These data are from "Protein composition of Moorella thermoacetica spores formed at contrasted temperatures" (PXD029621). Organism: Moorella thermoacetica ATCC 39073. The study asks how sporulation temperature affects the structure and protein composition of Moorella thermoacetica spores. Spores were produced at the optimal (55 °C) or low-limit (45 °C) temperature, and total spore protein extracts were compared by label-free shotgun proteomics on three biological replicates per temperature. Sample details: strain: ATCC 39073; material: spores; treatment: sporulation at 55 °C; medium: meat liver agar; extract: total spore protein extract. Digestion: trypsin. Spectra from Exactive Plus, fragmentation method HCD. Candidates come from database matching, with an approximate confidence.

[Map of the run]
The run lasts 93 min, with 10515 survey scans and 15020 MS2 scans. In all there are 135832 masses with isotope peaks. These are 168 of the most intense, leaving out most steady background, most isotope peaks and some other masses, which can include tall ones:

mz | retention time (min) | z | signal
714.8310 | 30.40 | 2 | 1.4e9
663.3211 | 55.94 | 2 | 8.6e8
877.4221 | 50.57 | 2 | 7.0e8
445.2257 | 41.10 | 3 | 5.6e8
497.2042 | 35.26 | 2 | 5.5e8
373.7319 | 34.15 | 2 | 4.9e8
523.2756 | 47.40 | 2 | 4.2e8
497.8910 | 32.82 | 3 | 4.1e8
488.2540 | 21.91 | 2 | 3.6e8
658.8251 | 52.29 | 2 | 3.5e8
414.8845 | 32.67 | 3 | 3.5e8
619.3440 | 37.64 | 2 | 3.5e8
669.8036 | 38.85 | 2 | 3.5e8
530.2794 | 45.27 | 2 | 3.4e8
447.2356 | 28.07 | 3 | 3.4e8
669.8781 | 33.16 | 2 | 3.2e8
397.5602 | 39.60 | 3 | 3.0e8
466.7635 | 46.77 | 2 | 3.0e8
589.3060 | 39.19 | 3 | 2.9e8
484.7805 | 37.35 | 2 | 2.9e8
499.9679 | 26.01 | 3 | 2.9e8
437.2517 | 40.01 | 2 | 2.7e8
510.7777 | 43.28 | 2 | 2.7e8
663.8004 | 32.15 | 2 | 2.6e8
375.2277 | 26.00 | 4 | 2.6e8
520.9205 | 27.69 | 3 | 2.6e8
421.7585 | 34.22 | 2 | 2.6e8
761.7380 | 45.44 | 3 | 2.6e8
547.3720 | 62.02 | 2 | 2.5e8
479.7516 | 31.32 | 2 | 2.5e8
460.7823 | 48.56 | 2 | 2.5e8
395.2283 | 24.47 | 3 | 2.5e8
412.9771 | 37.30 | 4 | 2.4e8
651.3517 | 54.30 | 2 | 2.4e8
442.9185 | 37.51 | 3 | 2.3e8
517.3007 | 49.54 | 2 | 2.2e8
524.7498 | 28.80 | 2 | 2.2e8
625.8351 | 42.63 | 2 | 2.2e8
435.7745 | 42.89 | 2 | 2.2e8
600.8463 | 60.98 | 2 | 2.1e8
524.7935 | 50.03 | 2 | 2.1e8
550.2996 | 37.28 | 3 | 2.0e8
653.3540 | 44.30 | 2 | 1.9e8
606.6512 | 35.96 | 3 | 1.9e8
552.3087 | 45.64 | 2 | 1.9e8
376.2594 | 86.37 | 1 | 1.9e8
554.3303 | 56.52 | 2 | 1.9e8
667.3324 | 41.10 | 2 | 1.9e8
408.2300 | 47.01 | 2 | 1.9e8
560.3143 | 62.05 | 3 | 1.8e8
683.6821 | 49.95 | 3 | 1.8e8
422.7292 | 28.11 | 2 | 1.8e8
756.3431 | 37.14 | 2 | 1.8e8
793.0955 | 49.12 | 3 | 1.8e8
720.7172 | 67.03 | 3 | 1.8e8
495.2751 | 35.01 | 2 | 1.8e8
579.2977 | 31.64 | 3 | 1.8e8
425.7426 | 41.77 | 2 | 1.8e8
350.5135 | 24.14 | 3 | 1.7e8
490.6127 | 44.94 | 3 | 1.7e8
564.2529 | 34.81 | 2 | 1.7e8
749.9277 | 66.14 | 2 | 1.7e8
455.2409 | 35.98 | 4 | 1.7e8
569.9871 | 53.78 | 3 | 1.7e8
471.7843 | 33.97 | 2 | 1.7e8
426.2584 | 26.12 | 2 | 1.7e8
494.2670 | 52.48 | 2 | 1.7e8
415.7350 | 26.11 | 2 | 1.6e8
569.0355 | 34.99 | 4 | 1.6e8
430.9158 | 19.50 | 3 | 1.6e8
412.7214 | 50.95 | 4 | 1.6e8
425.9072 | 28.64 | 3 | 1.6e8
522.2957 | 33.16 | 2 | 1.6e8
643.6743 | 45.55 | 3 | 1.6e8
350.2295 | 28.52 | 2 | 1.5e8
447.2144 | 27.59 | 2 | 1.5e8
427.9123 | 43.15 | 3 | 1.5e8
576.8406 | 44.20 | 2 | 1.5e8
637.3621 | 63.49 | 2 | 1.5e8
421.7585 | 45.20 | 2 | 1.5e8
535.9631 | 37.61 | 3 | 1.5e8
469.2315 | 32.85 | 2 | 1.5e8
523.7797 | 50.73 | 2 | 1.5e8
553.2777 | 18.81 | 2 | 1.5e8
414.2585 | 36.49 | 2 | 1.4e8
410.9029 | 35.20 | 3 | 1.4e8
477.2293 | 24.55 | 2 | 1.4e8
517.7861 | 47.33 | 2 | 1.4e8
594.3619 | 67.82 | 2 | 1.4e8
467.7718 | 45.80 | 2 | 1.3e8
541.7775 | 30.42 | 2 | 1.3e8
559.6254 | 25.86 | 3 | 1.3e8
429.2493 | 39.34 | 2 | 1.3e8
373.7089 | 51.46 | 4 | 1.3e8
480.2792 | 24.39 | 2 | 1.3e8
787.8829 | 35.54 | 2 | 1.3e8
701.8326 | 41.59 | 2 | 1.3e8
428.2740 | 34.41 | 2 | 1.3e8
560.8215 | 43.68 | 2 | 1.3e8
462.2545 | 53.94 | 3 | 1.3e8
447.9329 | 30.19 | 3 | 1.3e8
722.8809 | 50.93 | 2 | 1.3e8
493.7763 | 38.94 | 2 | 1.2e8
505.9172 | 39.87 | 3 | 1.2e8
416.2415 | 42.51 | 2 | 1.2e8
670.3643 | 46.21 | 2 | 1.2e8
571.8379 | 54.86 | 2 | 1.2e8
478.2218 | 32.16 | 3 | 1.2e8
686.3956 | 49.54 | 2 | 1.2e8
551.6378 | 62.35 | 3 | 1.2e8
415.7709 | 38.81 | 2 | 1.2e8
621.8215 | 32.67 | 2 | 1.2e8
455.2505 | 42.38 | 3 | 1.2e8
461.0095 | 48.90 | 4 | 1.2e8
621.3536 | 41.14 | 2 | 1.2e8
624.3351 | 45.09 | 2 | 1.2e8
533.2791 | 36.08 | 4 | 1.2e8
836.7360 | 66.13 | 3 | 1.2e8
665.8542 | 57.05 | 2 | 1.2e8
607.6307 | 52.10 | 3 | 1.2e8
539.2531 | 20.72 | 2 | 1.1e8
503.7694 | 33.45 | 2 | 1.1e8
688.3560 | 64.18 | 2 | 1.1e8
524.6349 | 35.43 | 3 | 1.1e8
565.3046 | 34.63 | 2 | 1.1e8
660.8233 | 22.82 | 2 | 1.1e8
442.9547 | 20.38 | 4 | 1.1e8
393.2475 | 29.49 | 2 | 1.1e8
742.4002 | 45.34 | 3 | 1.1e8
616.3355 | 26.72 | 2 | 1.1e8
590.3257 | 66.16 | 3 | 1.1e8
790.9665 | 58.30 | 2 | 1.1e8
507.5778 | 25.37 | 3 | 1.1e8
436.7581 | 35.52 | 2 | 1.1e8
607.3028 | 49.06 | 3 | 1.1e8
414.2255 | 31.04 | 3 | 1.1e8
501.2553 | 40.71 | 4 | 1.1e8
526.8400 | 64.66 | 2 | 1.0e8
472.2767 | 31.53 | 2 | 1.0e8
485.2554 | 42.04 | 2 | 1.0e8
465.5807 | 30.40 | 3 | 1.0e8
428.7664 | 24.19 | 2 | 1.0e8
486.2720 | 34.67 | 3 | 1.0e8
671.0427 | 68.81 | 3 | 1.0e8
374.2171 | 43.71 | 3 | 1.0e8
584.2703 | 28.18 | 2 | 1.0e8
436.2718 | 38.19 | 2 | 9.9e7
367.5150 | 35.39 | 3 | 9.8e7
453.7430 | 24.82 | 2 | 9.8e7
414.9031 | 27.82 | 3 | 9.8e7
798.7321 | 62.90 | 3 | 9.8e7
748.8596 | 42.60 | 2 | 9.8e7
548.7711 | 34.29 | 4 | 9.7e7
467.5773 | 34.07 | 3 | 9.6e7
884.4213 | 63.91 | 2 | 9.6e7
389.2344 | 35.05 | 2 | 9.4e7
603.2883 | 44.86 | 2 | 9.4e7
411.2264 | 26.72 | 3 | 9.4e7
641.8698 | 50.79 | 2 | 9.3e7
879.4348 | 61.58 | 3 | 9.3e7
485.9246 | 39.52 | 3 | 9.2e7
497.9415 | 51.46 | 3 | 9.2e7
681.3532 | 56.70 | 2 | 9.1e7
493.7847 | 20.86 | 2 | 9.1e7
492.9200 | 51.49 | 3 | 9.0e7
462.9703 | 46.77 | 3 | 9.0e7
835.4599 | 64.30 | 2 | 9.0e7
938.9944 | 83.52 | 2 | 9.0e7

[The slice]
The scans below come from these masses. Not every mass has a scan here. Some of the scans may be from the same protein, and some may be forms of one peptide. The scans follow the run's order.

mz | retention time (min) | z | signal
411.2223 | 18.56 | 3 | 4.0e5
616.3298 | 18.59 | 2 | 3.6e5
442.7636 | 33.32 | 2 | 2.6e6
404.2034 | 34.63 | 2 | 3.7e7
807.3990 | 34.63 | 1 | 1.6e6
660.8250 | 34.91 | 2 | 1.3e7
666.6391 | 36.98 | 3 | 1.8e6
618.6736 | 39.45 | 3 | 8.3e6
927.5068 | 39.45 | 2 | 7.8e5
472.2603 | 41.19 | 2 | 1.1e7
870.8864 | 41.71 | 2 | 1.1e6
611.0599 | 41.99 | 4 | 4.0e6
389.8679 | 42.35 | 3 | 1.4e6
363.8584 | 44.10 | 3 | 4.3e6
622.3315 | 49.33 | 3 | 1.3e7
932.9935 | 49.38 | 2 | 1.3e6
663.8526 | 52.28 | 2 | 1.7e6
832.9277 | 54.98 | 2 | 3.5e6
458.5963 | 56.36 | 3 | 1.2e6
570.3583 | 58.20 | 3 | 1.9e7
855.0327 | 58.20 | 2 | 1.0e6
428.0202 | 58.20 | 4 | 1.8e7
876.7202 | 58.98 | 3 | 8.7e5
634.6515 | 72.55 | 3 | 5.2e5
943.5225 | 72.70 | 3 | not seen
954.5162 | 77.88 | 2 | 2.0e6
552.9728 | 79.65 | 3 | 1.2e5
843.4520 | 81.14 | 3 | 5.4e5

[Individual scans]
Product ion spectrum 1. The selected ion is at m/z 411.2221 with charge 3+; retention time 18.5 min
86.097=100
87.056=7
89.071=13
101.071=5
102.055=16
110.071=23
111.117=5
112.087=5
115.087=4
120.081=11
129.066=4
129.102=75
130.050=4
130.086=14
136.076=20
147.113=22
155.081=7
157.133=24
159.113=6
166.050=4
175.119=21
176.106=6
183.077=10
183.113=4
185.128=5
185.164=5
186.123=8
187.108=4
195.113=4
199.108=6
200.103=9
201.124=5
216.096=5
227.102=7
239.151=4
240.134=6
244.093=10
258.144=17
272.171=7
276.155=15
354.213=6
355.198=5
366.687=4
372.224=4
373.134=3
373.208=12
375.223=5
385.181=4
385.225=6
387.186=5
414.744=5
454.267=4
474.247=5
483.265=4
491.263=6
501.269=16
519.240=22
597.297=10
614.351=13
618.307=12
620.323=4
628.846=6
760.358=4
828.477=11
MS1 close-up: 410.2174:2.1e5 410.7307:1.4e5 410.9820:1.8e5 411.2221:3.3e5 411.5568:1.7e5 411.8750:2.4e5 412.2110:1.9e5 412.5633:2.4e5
Candidates, best first:
1. KAATELVNEEK | 99%
Assigned peaks:
86.10	L/I immonium
129.10	y1-H2O
519.24	y4
147.11	y1
258.14	y2-H2O
102.06	E immonium
501.27	b5
276.16	y2
130.09	y1-NH3
614.35	b6
618.31	y5
87.06	N immonium
354.21	b4-H2O
387.19	y3-H2O
355.20	b4-NH3
183.11	b2-NH3
372.22	b4
373.13	int. NEE

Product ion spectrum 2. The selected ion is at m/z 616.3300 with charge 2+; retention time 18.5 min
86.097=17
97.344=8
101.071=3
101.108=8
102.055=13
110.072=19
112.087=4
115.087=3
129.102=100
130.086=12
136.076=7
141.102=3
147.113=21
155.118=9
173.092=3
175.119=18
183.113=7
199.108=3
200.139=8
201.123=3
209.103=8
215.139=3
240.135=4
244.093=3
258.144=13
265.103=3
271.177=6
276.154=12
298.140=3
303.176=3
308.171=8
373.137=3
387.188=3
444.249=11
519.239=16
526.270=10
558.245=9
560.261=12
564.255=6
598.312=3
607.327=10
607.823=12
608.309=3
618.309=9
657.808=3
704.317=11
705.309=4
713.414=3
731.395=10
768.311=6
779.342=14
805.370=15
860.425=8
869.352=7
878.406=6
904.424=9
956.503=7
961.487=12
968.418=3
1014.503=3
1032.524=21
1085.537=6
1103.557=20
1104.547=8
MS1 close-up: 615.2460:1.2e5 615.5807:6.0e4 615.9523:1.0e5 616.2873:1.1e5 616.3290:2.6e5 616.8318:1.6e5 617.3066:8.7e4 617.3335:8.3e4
Same neutral mass as scan 1, in a different charge state and at about the same time. Recurring here: scan 1's y1, y2, y4 and y5.
Candidates, best first:
1. KAATELVNEEK | 99%
Assigned peaks:
129.10	y1-H2O
1032.52	y9
147.11	y1
1103.56	y10
86.10	L/I immonium
519.24	y4
258.14	y2-H2O
102.06	E immonium
961.49	y8
276.15	y2
130.09	y1-NH3
607.82	prec-NH3++
731.40	y6
607.33	prec-H2O++
618.31	y5
101.11	a1
200.14	b2
860.43	y7
956.50	b9
183.11	b2-NH3
1085.54	b10
271.18	b3
713.41	b7
387.19	y3-H2O
373.14	int. NEE
1014.50	y9-H2O

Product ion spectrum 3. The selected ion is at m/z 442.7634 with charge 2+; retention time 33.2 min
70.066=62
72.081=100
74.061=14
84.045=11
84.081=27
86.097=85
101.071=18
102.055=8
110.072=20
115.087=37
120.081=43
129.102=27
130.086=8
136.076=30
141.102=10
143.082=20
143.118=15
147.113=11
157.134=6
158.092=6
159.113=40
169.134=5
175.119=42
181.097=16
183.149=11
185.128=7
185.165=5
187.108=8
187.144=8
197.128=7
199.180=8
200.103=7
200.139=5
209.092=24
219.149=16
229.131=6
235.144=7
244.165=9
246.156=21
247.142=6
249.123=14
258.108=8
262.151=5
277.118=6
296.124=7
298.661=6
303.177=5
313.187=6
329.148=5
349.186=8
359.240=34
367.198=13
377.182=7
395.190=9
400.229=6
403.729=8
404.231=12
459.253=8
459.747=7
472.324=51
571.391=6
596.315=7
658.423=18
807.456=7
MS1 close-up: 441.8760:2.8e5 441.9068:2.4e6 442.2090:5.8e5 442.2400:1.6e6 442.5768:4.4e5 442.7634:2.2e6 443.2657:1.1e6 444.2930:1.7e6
Candidates, best first:
1. EPSVIIAR | 99%
Assigned peaks:
72.08	V immonium
86.10	L/I immonium
70.07	P immonium
472.32	y4
175.12	y1
159.11	int. SV-CO
359.24	y3
209.09	b2-H2O
246.16	y2
658.42	y6
84.05	E-H2O immonium
395.19	b4-H2O
102.06	a1
187.11	int. SV
296.12	b3-H2O
185.13	int. IA
229.13	y2-NH3
158.09	y1-NH3
157.13	int. IA-CO
571.39	y5

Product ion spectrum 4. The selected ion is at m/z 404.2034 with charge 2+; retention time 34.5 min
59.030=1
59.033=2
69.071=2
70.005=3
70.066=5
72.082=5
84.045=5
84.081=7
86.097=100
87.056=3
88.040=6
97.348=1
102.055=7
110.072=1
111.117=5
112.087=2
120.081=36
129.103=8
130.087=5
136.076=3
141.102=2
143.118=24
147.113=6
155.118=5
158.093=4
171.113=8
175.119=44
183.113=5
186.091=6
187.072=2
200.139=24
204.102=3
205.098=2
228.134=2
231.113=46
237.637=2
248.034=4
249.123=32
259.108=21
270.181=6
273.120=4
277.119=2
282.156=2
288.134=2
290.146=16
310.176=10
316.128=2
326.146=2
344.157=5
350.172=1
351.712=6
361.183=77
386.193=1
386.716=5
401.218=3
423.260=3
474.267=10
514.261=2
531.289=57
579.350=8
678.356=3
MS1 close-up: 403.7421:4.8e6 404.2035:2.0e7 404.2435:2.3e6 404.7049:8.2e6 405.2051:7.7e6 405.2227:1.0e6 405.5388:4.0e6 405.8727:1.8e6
Candidates, best first:
1. EFGLADR | 99%
Assigned peaks:
86.10	L/I immonium
361.18	y3
531.29	y5
175.12	y1
120.08	F immonium
249.12	a2
143.12	int. GL-CO
259.11	b2-H2O
290.15	y2
474.27	y4
171.11	int. GL
102.06	a1
88.04	D immonium
84.05	E-H2O immonium
344.16	y3-NH3
273.12	y2-NH3
158.09	y1-NH3
678.36	y6
514.26	y5-NH3
237.64	y4++
112.09	R-NH3 immonium
316.13	b3-H2O
205.10	int. FG
277.12	b2
187.07	int. AD

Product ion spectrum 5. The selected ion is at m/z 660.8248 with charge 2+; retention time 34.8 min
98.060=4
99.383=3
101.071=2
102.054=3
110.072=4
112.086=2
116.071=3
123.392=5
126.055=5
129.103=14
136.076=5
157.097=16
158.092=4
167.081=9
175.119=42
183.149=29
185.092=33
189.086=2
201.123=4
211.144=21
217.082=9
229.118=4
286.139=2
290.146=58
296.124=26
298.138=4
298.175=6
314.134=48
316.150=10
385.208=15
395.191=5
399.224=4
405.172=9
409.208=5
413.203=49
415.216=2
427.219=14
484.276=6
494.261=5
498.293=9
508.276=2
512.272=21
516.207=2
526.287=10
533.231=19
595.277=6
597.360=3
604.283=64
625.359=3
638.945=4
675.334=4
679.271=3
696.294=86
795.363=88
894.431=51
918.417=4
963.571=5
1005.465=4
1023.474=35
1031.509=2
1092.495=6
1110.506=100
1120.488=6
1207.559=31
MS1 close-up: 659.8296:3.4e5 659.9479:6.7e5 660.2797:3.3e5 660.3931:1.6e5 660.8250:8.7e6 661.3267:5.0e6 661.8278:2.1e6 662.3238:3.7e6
Candidates, best first:
1. IPSEVVYQDDR | 99%
Assigned peaks:
1110.51	y9
795.36	y6
696.29	y5
604.28	y10++
290.15	y2
894.43	y7
413.20	int. PSEV
314.13	int. PSE
175.12	y1
1023.47	y8
185.09	int. PS
1207.56	y10
183.15	a2
296.12	int. PSE-H2O
512.27	int. PSEVV
211.14	b2
533.23	y4
157.10	int. PS-CO
427.22	b4
526.29	b5
316.15	int. SEV
498.29	a5
405.17	y3
217.08	int. SE
167.08	int. PS-H2O
595.28	y10-H2O++
298.18	b3
1092.50	y9-H2O
409.21	b4-H2O
136.08	Y immonium
298.14	int. SEV-H2O
201.12	int. EV-CO
675.33	int. PSEVVY
229.12	int. EV
399.22	a4
1005.47	y8-H2O
158.09	y1-NH3
679.27	y5-NH3
625.36	b6
102.05	E immonium
597.36	a6
1031.51	b9
516.21	y4-NH3
415.22	int. SEVV
189.09	int. SE-CO
112.09	R-NH3 immonium
508.28	b5-H2O
101.07	Q immonium

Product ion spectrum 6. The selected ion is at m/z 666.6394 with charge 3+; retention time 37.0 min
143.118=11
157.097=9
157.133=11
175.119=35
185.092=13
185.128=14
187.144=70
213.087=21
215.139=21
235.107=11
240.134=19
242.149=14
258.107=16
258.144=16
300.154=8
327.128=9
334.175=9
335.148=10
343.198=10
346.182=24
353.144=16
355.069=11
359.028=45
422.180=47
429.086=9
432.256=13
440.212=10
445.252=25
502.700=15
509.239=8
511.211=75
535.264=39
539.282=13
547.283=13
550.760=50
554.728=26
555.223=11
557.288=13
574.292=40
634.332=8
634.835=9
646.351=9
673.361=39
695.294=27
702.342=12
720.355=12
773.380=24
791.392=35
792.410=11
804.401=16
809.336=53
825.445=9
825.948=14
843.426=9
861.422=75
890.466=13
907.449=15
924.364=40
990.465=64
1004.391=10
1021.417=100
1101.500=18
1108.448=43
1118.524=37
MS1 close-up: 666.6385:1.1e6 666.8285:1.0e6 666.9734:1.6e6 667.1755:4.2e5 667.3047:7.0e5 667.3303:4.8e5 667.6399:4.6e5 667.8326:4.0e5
Candidates, best first:
1. EKEAVYAVSPDNC[Carbamidomethyl]LSC[Carbamidomethyl]R | 99%
Assigned peaks:
1021.42	y8
511.21	y8++
809.34	y6
422.18	y3
1108.45	y9
924.36	y7
535.26	y4
791.39	b7
175.12	y1
695.29	y5
554.73	y9++
773.38	b7-H2O
213.09	int. PD
240.13	b2-H2O
258.14	b2
502.70	y8-NH3++
539.28	b5-H2O
185.09	b3-H2O++
557.29	b5
890.47	b8
702.34	b6-H2O
720.36	b6
235.11	int. YA
335.15	y2
440.21	b4-H2O
1004.39	y8-NH3
334.18	int. AVY
327.13	int. PDN
300.15	int. EAV

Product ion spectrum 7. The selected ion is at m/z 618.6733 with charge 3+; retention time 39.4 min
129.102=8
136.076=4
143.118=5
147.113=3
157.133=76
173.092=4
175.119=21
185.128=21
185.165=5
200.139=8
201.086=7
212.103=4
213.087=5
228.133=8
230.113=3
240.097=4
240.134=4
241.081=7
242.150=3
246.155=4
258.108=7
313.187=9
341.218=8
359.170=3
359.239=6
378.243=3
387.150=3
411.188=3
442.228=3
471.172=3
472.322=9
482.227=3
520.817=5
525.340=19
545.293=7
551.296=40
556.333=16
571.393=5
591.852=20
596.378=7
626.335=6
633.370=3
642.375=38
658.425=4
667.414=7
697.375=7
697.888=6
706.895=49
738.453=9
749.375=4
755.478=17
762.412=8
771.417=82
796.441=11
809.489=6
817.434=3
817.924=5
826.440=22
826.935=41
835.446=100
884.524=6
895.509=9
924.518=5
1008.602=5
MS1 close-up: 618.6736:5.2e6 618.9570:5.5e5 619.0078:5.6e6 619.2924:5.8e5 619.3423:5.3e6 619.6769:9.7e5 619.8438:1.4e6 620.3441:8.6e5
Relative to scan 3, the neutral mass is about 969.49 Da heavier. The peaks in common include that scan's y1, y2, y3, y4, y5 and y6.
Candidates, best first:
1. AIQEETAAREPSVIIAR | 99%
Assigned peaks:
835.45	y15++
771.42	y14++
157.13	a2
706.90	y13++
826.94	y15-NH3++
642.38	y12++
826.44	y15-H2O++
175.12	y1
185.13	b2
591.85	y11++
755.48	y7
556.33	y10++
313.19	b3
738.45	y7-NH3
472.32	y4
762.41	y14-H2O++
258.11	int. QE
884.52	y8
359.24	y3
697.89	y13-H2O++
520.82	y9++
571.39	y5
658.43	y6
240.10	int. QE-H2O
246.16	y2
173.09	int. TA
442.23	b4
387.15	int. QEE
633.37	y12-H2O++
378.24	y7++
242.15	int. IQ
230.11	int. QE-CO
Probably mixed in: EALDAAAAPPIAK, 2+, precursor 619.34. Ions: y1 147.11, b2 201.09, y5 525.34, y6 596.38, y7 667.41, y9 809.49, y10 924.52

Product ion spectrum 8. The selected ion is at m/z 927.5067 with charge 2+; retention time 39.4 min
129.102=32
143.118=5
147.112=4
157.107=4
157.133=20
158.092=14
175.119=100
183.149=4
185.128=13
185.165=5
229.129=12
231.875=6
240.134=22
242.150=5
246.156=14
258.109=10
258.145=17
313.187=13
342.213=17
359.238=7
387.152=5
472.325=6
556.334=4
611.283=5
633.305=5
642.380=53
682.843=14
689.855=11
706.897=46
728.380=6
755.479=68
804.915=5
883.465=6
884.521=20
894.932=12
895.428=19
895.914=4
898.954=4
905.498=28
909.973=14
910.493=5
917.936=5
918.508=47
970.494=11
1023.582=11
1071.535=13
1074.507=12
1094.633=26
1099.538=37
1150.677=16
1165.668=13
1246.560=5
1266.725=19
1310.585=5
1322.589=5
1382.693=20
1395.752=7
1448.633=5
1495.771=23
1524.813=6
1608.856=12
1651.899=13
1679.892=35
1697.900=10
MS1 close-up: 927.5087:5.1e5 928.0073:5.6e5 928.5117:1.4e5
The same neutral mass as scan 7, at another charge and at about the same time. Shared peaks include scan 7's y2, y3, y4, y7, y8, y10++, y12++ and y13++.
Candidates, best first:
1. AIQEETAAREPSVIIAR | 99%
Assigned peaks:
175.12	y1
755.48	y7
642.38	y12++
918.51	prec-H2O++
706.90	y13++
1099.54	b10
1679.89	b16
1094.63	y10-NH3
1495.77	b14
157.13	a2
1382.69	b13
884.52	y8
1266.73	y12-NH3
342.21	y3-NH3
158.09	y1-NH3
682.84	b13-H2O++
246.16	y2
1165.67	y11-NH3
1651.90	a16
313.19	b3
185.13	b2
1608.86	b15
229.13	y2-NH3
1023.58	y9-NH3
970.49	b9
258.11	int. QE
1395.75	y13-NH3
359.24	y3
472.33	y4
1524.81	y14-NH3
883.47	y16-NH3++
242.15	int. IQ
387.15	int. QEE
633.31	b12-H2O++
157.11	y1-H2O
556.33	y10++

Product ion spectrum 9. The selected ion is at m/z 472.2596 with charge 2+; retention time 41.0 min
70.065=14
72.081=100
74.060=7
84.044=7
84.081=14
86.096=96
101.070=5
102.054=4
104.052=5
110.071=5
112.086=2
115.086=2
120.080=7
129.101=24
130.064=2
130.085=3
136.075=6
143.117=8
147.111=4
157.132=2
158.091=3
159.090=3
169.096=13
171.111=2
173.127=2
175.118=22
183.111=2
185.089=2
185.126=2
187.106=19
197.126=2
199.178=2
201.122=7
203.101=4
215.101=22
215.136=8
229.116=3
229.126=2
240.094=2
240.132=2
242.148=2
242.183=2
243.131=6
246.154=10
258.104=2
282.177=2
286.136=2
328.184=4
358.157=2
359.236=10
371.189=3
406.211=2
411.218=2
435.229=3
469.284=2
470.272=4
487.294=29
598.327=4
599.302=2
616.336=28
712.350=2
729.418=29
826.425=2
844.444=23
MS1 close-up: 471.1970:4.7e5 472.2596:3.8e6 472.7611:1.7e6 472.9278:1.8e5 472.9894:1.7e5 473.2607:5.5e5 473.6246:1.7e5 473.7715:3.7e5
Candidates, best first:
1. VDLEQIAR | 90%
Assigned peaks:
72.08	V immonium
86.10	L/I immonium
729.42	y6
487.29	y4
616.34	y5
844.44	y7
215.10	b2
175.12	y1
187.11	a2
359.24	y3
246.15	y2
215.14	int. LE-CO
201.12	int. DL-CO
84.04	E-H2O immonium
243.13	int. LE
101.07	Q immonium
328.18	b3
470.27	y4-NH3
102.05	E immonium
598.33	y5-H2O
158.09	y1-NH3
371.19	int. LEQ
229.12	int. DL
469.28	y4-H2O
112.09	R-NH3 immonium
157.13	int. IA-CO
242.15	int. QI
258.10	int. EQ
229.13	y2-NH3
185.13	int. IA
358.16	int. DLE
240.09	int. EQ-H2O

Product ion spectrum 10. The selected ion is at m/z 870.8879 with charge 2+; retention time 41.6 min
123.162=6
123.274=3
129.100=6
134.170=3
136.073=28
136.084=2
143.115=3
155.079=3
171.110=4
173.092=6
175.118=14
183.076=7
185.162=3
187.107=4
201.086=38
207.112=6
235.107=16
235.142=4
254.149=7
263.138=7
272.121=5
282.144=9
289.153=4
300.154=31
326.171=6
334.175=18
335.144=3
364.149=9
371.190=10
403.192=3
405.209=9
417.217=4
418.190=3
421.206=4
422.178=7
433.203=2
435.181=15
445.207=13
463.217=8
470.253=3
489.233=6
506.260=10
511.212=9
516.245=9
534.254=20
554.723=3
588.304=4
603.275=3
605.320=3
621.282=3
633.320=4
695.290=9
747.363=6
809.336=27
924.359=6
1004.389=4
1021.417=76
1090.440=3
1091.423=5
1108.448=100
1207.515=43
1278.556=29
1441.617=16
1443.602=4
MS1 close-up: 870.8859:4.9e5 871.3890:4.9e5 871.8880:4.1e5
Relative to scan 6, this peptide measures about 257.14 Da lighter. The peaks in common include scan 6's y3, y5, y6, y7, y8, y8++, y9 and y9++. Shifted by that mass: that scan's b5 to 300.15 (b3 here), b6 to 463.22 (b4 here), b7 to 534.25 (b5 here), b8 to 633.32 (b6 here).
Candidates, best first:
1. EAVYAVSPDNC[Carbamidomethyl]LSC[Carbamidomethyl]R | 99%
Assigned peaks:
1108.45	y9
1021.42	y8
1207.52	y10
201.09	b2
300.15	b3
1278.56	y11
136.07	Y immonium
809.34	y6
534.25	b5
334.18	int. AVY
1441.62	y12
235.11	int. YA
175.12	y1
445.21	b4-H2O
506.26	a5
516.25	b5-H2O
511.21	y8++
282.14	b3-H2O
695.29	y5
405.21	int. AVYA
463.22	b4
183.08	b2-H2O
263.14	int. VY
422.18	y3
924.36	y7
173.09	a2
207.11	int. YA-CO
1091.42	y9-NH3
235.14	int. VY-CO
187.11	int. VS
633.32	b6
1004.39	y8-NH3
421.21	int. YAVS
554.72	y9++
1090.44	y9-H2O

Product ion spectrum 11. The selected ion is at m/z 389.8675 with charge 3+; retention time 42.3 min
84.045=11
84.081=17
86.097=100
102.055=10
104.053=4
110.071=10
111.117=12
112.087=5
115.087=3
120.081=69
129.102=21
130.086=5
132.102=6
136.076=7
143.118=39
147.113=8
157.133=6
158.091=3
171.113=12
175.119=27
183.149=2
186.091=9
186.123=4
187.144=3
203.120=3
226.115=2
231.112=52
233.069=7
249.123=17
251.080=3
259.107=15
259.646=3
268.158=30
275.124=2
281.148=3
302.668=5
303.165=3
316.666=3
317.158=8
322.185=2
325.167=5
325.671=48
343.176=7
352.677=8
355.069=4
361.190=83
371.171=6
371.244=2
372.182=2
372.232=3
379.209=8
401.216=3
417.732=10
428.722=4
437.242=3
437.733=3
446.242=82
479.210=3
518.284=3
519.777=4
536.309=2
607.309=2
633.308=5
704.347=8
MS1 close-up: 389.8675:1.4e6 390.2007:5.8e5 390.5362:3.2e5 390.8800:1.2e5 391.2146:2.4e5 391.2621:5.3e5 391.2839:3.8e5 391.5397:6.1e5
Candidates, best first:
1. EFGLADRGFR | 99%
Assigned peaks:
86.10	L/I immonium
361.19	y6++
446.24	y8++
120.08	F immonium
325.67	y5++
143.12	int. GL-CO
268.16	y4++
175.12	y1
249.12	a2
259.11	b2-H2O
171.11	int. GL
84.05	E-H2O immonium
417.73	y7++
102.06	a1
704.35	y6-NH3
352.68	y6-NH3++
379.21	y3
317.16	y5-NH3++
633.31	y5-NH3
112.09	R-NH3 immonium
519.78	y9++
437.24	y8-H2O++
316.67	y5-H2O++
518.28	y4-NH3
158.09	y1-NH3
437.73	y8-NH3++
259.65	y4-NH3++
322.19	y2

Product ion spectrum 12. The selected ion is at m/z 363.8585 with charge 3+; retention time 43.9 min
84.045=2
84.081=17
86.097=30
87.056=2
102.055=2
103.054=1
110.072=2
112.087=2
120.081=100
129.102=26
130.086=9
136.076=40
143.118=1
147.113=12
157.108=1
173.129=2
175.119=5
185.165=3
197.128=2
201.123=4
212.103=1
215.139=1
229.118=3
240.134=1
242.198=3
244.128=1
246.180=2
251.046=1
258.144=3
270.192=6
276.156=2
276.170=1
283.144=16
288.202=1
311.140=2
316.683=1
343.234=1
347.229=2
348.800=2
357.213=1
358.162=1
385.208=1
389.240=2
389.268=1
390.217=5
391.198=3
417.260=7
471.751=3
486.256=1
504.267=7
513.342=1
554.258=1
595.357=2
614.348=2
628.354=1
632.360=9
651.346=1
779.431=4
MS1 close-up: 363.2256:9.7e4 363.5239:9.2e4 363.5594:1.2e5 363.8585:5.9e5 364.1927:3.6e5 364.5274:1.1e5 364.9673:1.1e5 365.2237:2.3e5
Candidates, best first:
1. FYFKDLEK | 99%
Assigned peaks:
120.08	F immonium
136.08	Y immonium
86.10	L/I immonium
129.10	y1-H2O
84.08	K-NH3 immonium
283.14	a2
147.11	y1
130.09	y1-NH3
632.36	y5
504.27	y4
390.22	y6++
779.43	y6
201.12	int. DL-CO
258.14	y2-H2O
391.20	int. FKD
471.75	y7++
229.12	int. DL
389.24	y3
102.06	E immonium
311.14	b2
84.05	E-H2O immonium
276.16	y2
614.35	y5-H2O
486.26	y4-H2O
357.21	int. KDL
244.13	int. KD
276.17	int. FK
316.68	y5++
554.26	int. YFKD
358.16	int. DLE

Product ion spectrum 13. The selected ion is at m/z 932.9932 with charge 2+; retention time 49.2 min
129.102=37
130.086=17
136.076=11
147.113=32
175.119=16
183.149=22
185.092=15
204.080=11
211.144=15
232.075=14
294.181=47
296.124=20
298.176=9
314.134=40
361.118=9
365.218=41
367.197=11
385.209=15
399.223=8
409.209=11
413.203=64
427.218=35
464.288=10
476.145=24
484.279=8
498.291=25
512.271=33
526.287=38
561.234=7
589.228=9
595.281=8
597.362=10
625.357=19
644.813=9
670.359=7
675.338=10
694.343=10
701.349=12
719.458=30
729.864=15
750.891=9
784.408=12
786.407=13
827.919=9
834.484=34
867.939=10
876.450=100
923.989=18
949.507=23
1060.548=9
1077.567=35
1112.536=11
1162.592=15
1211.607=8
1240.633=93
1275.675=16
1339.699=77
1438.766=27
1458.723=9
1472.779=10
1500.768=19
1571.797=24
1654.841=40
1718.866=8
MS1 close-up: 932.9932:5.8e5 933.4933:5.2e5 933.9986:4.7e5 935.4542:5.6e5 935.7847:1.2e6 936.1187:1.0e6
Against scan 5, this peptide measures about 544.34 Da heavier. Shared peaks include scan 5's b2, b3, b4, b5 and b6. Moved by the same mass: that scan's y1 to 719.46 (y6 here), y2 to 834.48 (y7 here), y3 to 949.51 (y8 here), y4 to 1077.57 (y9 here), y5 to 1240.63 (y10 here).
Candidates, best first:
1. IPSEVVYQDDRVVAFK | 99%
Assigned peaks:
876.45	y15++
1240.63	y10
1339.70	y11
413.20	int. PSEV
294.18	y2
365.22	y3
314.13	int. PSE
1654.84	y14
526.29	b5
129.10	y1-H2O
1077.57	y9
427.22	b4
834.48	y7
512.27	int. PSEVV
147.11	y1
719.46	y6
1438.77	y12
498.29	a5
1571.80	b14
949.51	y8
183.15	a2
296.12	int. PSE-H2O
625.36	b6
1500.77	b13
923.99	prec-H2O++
130.09	y1-NH3
211.14	b2
185.09	int. PS
786.41	b14++
784.41	y13++
701.35	b12++
136.08	Y immonium
409.21	b4-H2O
867.94	y15-NH3++
597.36	a6
1472.78	a13
464.29	y4
675.34	int. PSEVVY
298.18	b3
827.92	y14++
1060.55	y9-NH3
750.89	b13++
1718.87	b15
399.22	a4
670.36	y11++

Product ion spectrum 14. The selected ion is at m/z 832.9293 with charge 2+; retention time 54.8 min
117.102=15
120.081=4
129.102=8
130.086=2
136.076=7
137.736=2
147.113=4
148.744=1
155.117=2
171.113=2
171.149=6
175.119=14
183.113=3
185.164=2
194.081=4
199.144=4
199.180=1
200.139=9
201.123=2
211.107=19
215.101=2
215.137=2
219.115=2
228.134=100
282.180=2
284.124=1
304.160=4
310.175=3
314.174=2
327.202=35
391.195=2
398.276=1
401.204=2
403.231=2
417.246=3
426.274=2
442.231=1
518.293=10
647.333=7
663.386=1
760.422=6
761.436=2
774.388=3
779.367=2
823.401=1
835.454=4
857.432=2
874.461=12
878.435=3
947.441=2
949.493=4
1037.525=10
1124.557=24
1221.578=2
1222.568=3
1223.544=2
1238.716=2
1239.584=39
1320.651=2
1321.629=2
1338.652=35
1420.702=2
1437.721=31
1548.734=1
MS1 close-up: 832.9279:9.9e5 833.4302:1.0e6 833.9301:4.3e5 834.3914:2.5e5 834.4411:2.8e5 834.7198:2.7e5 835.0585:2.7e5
Candidates, best first:
1. VQVVDSYNLETLER | 99%
Assigned peaks:
228.13	b2
1239.58	y10
327.20	b3
1338.65	y11
1437.72	y12
1124.56	y9
211.11	b2-NH3
175.12	y1
874.46	y7
518.29	y4
1037.53	y8
200.14	a2
647.33	y5
136.08	Y immonium
171.15	int. VV-CO
760.42	y6
199.14	int. VV
304.16	y2
774.39	y13-H2O++
310.18	b3-NH3
1222.57	y10-NH3
417.25	y3
1221.58	y10-H2O
426.27	b4
1420.70	y12-NH3
1321.63	y11-NH3
1320.65	y11-H2O
215.14	int. TL
215.10	int. VD
391.20	int. YNL
857.43	y7-NH3
401.20	int. VVDS
442.23	int. QVVD
398.28	a4

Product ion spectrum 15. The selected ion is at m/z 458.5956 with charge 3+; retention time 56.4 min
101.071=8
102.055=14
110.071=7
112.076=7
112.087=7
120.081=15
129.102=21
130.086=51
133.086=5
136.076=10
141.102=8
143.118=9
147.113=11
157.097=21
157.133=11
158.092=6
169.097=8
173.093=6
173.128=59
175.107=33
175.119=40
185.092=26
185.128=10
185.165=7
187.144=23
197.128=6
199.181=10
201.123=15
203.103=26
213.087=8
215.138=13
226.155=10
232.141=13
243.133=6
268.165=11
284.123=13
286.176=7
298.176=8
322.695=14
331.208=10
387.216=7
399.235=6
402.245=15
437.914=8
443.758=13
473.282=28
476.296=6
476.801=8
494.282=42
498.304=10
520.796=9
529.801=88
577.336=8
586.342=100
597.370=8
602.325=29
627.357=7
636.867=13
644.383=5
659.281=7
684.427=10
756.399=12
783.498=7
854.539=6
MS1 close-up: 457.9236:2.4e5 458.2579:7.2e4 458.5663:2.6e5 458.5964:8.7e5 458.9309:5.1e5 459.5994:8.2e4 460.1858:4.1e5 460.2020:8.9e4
Candidates, best first:
1. TTLATIEAELRR | 99%
Assigned peaks:
586.34	y10++
529.80	y9++
494.28	y8++
175.12	y1
175.11	a2
185.09	b2-H2O
203.10	b2
187.14	int. TL-CO
102.06	E immonium
322.70	y5++
636.87	y11++
215.14	int. TL
443.76	y7++
756.40	y6-NH3
268.17	int. TLA-H2O
157.13	int. LA-CO
185.13	int. LA
520.80	y9-H2O++
298.18	b3-H2O
577.34	y10-H2O++
112.09	R-NH3 immonium
627.36	y5-NH3
387.22	y6++
286.18	int. TLA
173.09	int. AT
243.13	int. IE
158.09	y1-NH3
197.13	int. TL-H2O
399.24	int. ELR
644.38	y5
Probably mixed in: MDQAAAAIEAAVGR, 3+, precursor 458.57. Ions: y2 232.14, y3 331.21, y4 402.25, y5 473.28, y6 602.33, b7 659.28

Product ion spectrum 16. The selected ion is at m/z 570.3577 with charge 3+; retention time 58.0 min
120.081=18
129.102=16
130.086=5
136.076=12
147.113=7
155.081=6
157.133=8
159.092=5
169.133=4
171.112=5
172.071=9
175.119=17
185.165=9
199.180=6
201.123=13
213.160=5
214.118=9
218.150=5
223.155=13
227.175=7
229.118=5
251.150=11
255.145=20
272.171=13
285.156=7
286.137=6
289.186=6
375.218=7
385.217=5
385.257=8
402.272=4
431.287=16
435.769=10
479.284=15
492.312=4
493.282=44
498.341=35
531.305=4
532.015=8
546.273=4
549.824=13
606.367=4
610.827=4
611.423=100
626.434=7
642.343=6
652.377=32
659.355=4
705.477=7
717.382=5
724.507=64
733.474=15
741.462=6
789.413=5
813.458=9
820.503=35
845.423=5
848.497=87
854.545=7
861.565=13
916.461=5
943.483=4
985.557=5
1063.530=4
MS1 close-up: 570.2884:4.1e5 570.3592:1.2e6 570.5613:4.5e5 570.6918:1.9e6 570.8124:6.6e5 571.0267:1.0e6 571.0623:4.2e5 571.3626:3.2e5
Candidates, best first:
1. DIRPVAPVHILIIPR | 99%
Assigned peaks:
611.42	y5
848.50	b8
724.51	y6
493.28	b9++
820.50	a8
498.34	y4
652.38	b6
255.15	y2-NH3
175.12	y1
431.29	y7++
201.12	a2
223.16	int. HI-CO
272.17	y2
861.57	y7
549.82	b10++
251.15	int. HI
385.26	y3
532.02	y14+++
375.22	b7++
227.18	int. IL
199.18	int. IL-CO
985.56	b9
385.22	b3
171.11	int. VA
229.12	b2
606.37	b11++

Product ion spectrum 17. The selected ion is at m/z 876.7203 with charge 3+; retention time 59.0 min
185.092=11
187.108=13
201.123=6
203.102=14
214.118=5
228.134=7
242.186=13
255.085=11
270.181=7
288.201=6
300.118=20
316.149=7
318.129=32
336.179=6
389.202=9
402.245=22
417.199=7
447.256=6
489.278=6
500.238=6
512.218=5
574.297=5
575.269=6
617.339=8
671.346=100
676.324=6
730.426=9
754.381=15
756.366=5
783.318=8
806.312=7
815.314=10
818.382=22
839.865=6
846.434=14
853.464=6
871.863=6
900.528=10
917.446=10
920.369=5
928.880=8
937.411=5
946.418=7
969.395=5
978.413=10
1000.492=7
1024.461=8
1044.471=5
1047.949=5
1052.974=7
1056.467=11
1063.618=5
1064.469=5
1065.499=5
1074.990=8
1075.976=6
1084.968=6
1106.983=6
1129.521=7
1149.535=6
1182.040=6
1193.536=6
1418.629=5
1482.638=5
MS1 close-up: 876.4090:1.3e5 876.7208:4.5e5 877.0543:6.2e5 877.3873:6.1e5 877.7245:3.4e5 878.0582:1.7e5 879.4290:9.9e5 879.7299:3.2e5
Candidates, best first: no reliable match

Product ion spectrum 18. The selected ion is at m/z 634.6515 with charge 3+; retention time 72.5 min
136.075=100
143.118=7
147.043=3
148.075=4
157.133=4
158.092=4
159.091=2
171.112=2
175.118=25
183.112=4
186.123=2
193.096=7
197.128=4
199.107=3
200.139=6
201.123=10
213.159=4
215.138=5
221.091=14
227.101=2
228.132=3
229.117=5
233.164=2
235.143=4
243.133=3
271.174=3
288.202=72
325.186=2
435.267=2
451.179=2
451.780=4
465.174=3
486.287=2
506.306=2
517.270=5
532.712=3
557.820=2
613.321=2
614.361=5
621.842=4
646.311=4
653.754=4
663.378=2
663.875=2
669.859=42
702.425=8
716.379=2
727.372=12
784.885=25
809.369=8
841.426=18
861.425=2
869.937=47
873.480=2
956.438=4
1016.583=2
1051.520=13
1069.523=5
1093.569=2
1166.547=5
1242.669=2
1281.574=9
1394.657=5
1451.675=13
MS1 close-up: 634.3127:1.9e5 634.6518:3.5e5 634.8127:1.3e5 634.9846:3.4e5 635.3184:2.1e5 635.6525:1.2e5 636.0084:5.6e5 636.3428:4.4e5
Candidates, best first:
1. YGIDDLRLFYENDLR | 99%
Assigned peaks:
136.08	Y immonium
288.20	y2
869.94	y14++
669.86	y10++
784.89	y12++
175.12	y1
841.43	y13++
221.09	b2
1051.52	y8-H2O
727.37	y11++
201.12	int. ID-CO
809.37	y6
193.10	a2
143.12	int. GI-CO
1069.52	y8
229.12	int. ID
517.27	y4
956.44	y7
646.31	y5
158.09	y1-NH3
271.17	y2-NH3
613.32	y9++
861.43	y14-NH3++
171.11	int. GI
1093.57	b9

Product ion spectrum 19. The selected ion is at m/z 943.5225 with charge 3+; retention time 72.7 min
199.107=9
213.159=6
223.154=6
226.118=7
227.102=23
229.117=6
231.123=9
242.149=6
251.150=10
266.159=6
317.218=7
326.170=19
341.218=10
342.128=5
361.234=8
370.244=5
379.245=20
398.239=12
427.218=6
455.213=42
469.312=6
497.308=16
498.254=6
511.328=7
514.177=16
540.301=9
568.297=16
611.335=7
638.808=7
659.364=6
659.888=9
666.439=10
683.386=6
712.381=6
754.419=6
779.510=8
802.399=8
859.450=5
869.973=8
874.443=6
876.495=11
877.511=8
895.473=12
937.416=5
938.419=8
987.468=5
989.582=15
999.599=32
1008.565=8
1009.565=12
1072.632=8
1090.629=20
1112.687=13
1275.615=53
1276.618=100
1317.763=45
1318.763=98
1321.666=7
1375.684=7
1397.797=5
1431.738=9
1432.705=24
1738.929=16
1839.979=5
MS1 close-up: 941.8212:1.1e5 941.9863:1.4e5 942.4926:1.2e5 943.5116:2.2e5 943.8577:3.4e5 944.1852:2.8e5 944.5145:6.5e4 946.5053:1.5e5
Candidates, best first:
1. KHIPDLTAITPEDGDLIGYIHLVAVK | 90%
Assigned peaks:
999.60	y9
1090.63	b10
379.25	b3
326.17	int. IPD
514.18	int. PEDGD
1738.93	y16
989.58	b9
1112.69	y10
876.50	b8
666.44	y6
1431.74	b13
1072.63	b10-H2O
802.40	b15++
869.97	y16++
779.51	y7
361.23	b3-H2O
611.34	int. PDLTAI
317.22	y3
266.16	b2
427.22	int. PDLT
498.25	int. PDLTA
1397.80	y13
1839.98	y17
342.13	int. PED

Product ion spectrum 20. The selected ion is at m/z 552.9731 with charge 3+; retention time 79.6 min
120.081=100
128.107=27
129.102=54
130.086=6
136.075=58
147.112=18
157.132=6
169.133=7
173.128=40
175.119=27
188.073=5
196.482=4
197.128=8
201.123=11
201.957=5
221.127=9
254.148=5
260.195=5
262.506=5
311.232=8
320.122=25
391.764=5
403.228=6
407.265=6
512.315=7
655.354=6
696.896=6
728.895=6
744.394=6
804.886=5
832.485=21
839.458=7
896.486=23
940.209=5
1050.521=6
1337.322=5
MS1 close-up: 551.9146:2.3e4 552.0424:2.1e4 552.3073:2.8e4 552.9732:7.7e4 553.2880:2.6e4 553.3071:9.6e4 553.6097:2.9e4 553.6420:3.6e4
Candidates, best first:
1. VTFGDLKGTLM[Oxidation]AFLK | 99%
Assigned peaks:
120.08	F immonium
129.10	y1-H2O
173.13	a2
320.12	int. FGD
896.49	y8
832.49	y8-CH4SO
147.11	y1
201.12	b2
839.46	y7
130.09	y1-NH3
407.27	y3
696.90	y13-CH4SO++
728.90	y13++
744.39	b7-NH3
655.35	y12++
260.20	y2

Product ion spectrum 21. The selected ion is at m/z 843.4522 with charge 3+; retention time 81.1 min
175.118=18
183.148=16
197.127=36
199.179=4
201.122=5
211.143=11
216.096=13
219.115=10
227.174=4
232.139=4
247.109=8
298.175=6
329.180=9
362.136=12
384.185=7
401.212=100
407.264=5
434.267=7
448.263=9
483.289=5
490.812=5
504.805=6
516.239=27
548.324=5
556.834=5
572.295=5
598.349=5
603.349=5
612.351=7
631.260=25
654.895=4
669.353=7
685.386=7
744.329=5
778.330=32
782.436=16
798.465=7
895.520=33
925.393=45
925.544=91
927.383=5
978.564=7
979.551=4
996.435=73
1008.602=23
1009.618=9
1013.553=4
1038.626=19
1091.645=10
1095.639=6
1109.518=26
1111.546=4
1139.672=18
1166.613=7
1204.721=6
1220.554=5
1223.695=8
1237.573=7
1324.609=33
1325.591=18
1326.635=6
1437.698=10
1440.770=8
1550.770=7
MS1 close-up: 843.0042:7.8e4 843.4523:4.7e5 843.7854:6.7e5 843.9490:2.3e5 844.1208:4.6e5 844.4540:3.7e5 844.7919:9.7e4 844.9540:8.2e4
Candidates, best first: none found

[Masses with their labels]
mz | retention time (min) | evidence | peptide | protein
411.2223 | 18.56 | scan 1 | KAATELVNEEK | Dissimilatory sulfite reductase B (Q2RI34)
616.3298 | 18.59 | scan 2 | KAATELVNEEK | Dissimilatory sulfite reductase B (Q2RI34)
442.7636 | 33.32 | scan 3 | EPSVIIAR | Indolepyruvate oxidoreductase subunit IorA (Q2RG75)
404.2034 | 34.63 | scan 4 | EFGLADR | Histidine triad (HIT) protein (Q2RKX0)
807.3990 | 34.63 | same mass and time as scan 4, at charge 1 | EFGLADR | Histidine triad (HIT) protein (Q2RKX0)
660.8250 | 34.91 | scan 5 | IPSEVVYQDDR | Histidine triad (HIT) protein (Q2RKX0)
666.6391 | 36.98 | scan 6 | EKEAVYAVSPDNC[Carbamidomethyl]LSC[Carbamidomethyl]R | Indolepyruvate oxidoreductase subunit IorA (Q2RG75)
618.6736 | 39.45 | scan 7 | AIQEETAAREPSVIIAR | Indolepyruvate oxidoreductase subunit IorA (Q2RG75)
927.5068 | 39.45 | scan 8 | AIQEETAAREPSVIIAR | Indolepyruvate oxidoreductase subunit IorA (Q2RG75)
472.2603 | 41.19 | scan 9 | VDLEQIAR | Indolepyruvate oxidoreductase subunit IorA (Q2RG75)
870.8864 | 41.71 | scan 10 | EAVYAVSPDNC[Carbamidomethyl]LSC[Carbamidomethyl]R | Indolepyruvate oxidoreductase subunit IorA (Q2RG75)
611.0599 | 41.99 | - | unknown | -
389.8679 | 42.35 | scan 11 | EFGLADRGFR | Histidine triad (HIT) protein (Q2RKX0)
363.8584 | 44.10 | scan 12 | FYFKDLEK | Dissimilatory sulfite reductase B (Q2RI34)
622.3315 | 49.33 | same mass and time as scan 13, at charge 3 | IPSEVVYQDDRVVAFK | Histidine triad (HIT) protein (Q2RKX0)
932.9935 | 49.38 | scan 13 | IPSEVVYQDDRVVAFK | Histidine triad (HIT) protein (Q2RKX0)
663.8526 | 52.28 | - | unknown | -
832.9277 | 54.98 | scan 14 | VQVVDSYNLETLER | Indolepyruvate oxidoreductase subunit IorA (Q2RG75)
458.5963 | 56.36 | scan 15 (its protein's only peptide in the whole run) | TTLATIEAELRR | aroQ (rests on one peptide)
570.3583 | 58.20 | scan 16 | DIRPVAPVHILIIPR | Histidine triad (HIT) protein (Q2RKX0)
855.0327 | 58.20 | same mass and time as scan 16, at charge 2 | DIRPVAPVHILIIPR | Histidine triad (HIT) protein (Q2RKX0)
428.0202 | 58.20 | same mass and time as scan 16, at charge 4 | DIRPVAPVHILIIPR | Histidine triad (HIT) protein (Q2RKX0)
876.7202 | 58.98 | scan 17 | unknown | -
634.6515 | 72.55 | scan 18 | YGIDDLRLFYENDLR | pheS
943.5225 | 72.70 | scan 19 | KHIPDLTAITPEDGDLIGYIHLVAVK | Histidine triad (HIT) protein (Q2RKX0)
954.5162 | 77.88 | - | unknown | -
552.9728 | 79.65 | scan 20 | VTFGDLKGTLM[Oxidation]AFLK | pheS
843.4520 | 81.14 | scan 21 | unknown | -

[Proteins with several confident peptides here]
- Scans 1, 2 and 12: 2 peptides of Dissimilatory sulfite reductase B (Moth_1599, Q2RI34). These scans cover residues 21-28 and 44-54 of its 77 residues.
- Scans 3, 6, 7, 8, 9, 10 and 14: 6 peptides of Indolepyruvate oxidoreductase subunit IorA (Moth_2277, Q2RG75). These scans cover residues 515-522, 529-559 and 568-584 of its 631 residues.
- Scans 4, 5, 11, 13, 16 and 19: 6 peptides of Histidine triad (HIT) protein (Moth_0589, Q2RKX0). These scans cover residues 15-71 and 75-84 of its 114 residues.
- Scans 18 and 20: 2 peptides of Phenylalanine--tRNA ligase alpha subunit (pheS, Q2RHN7). These scans cover residues 221-235 and 321-335 of its 340 residues.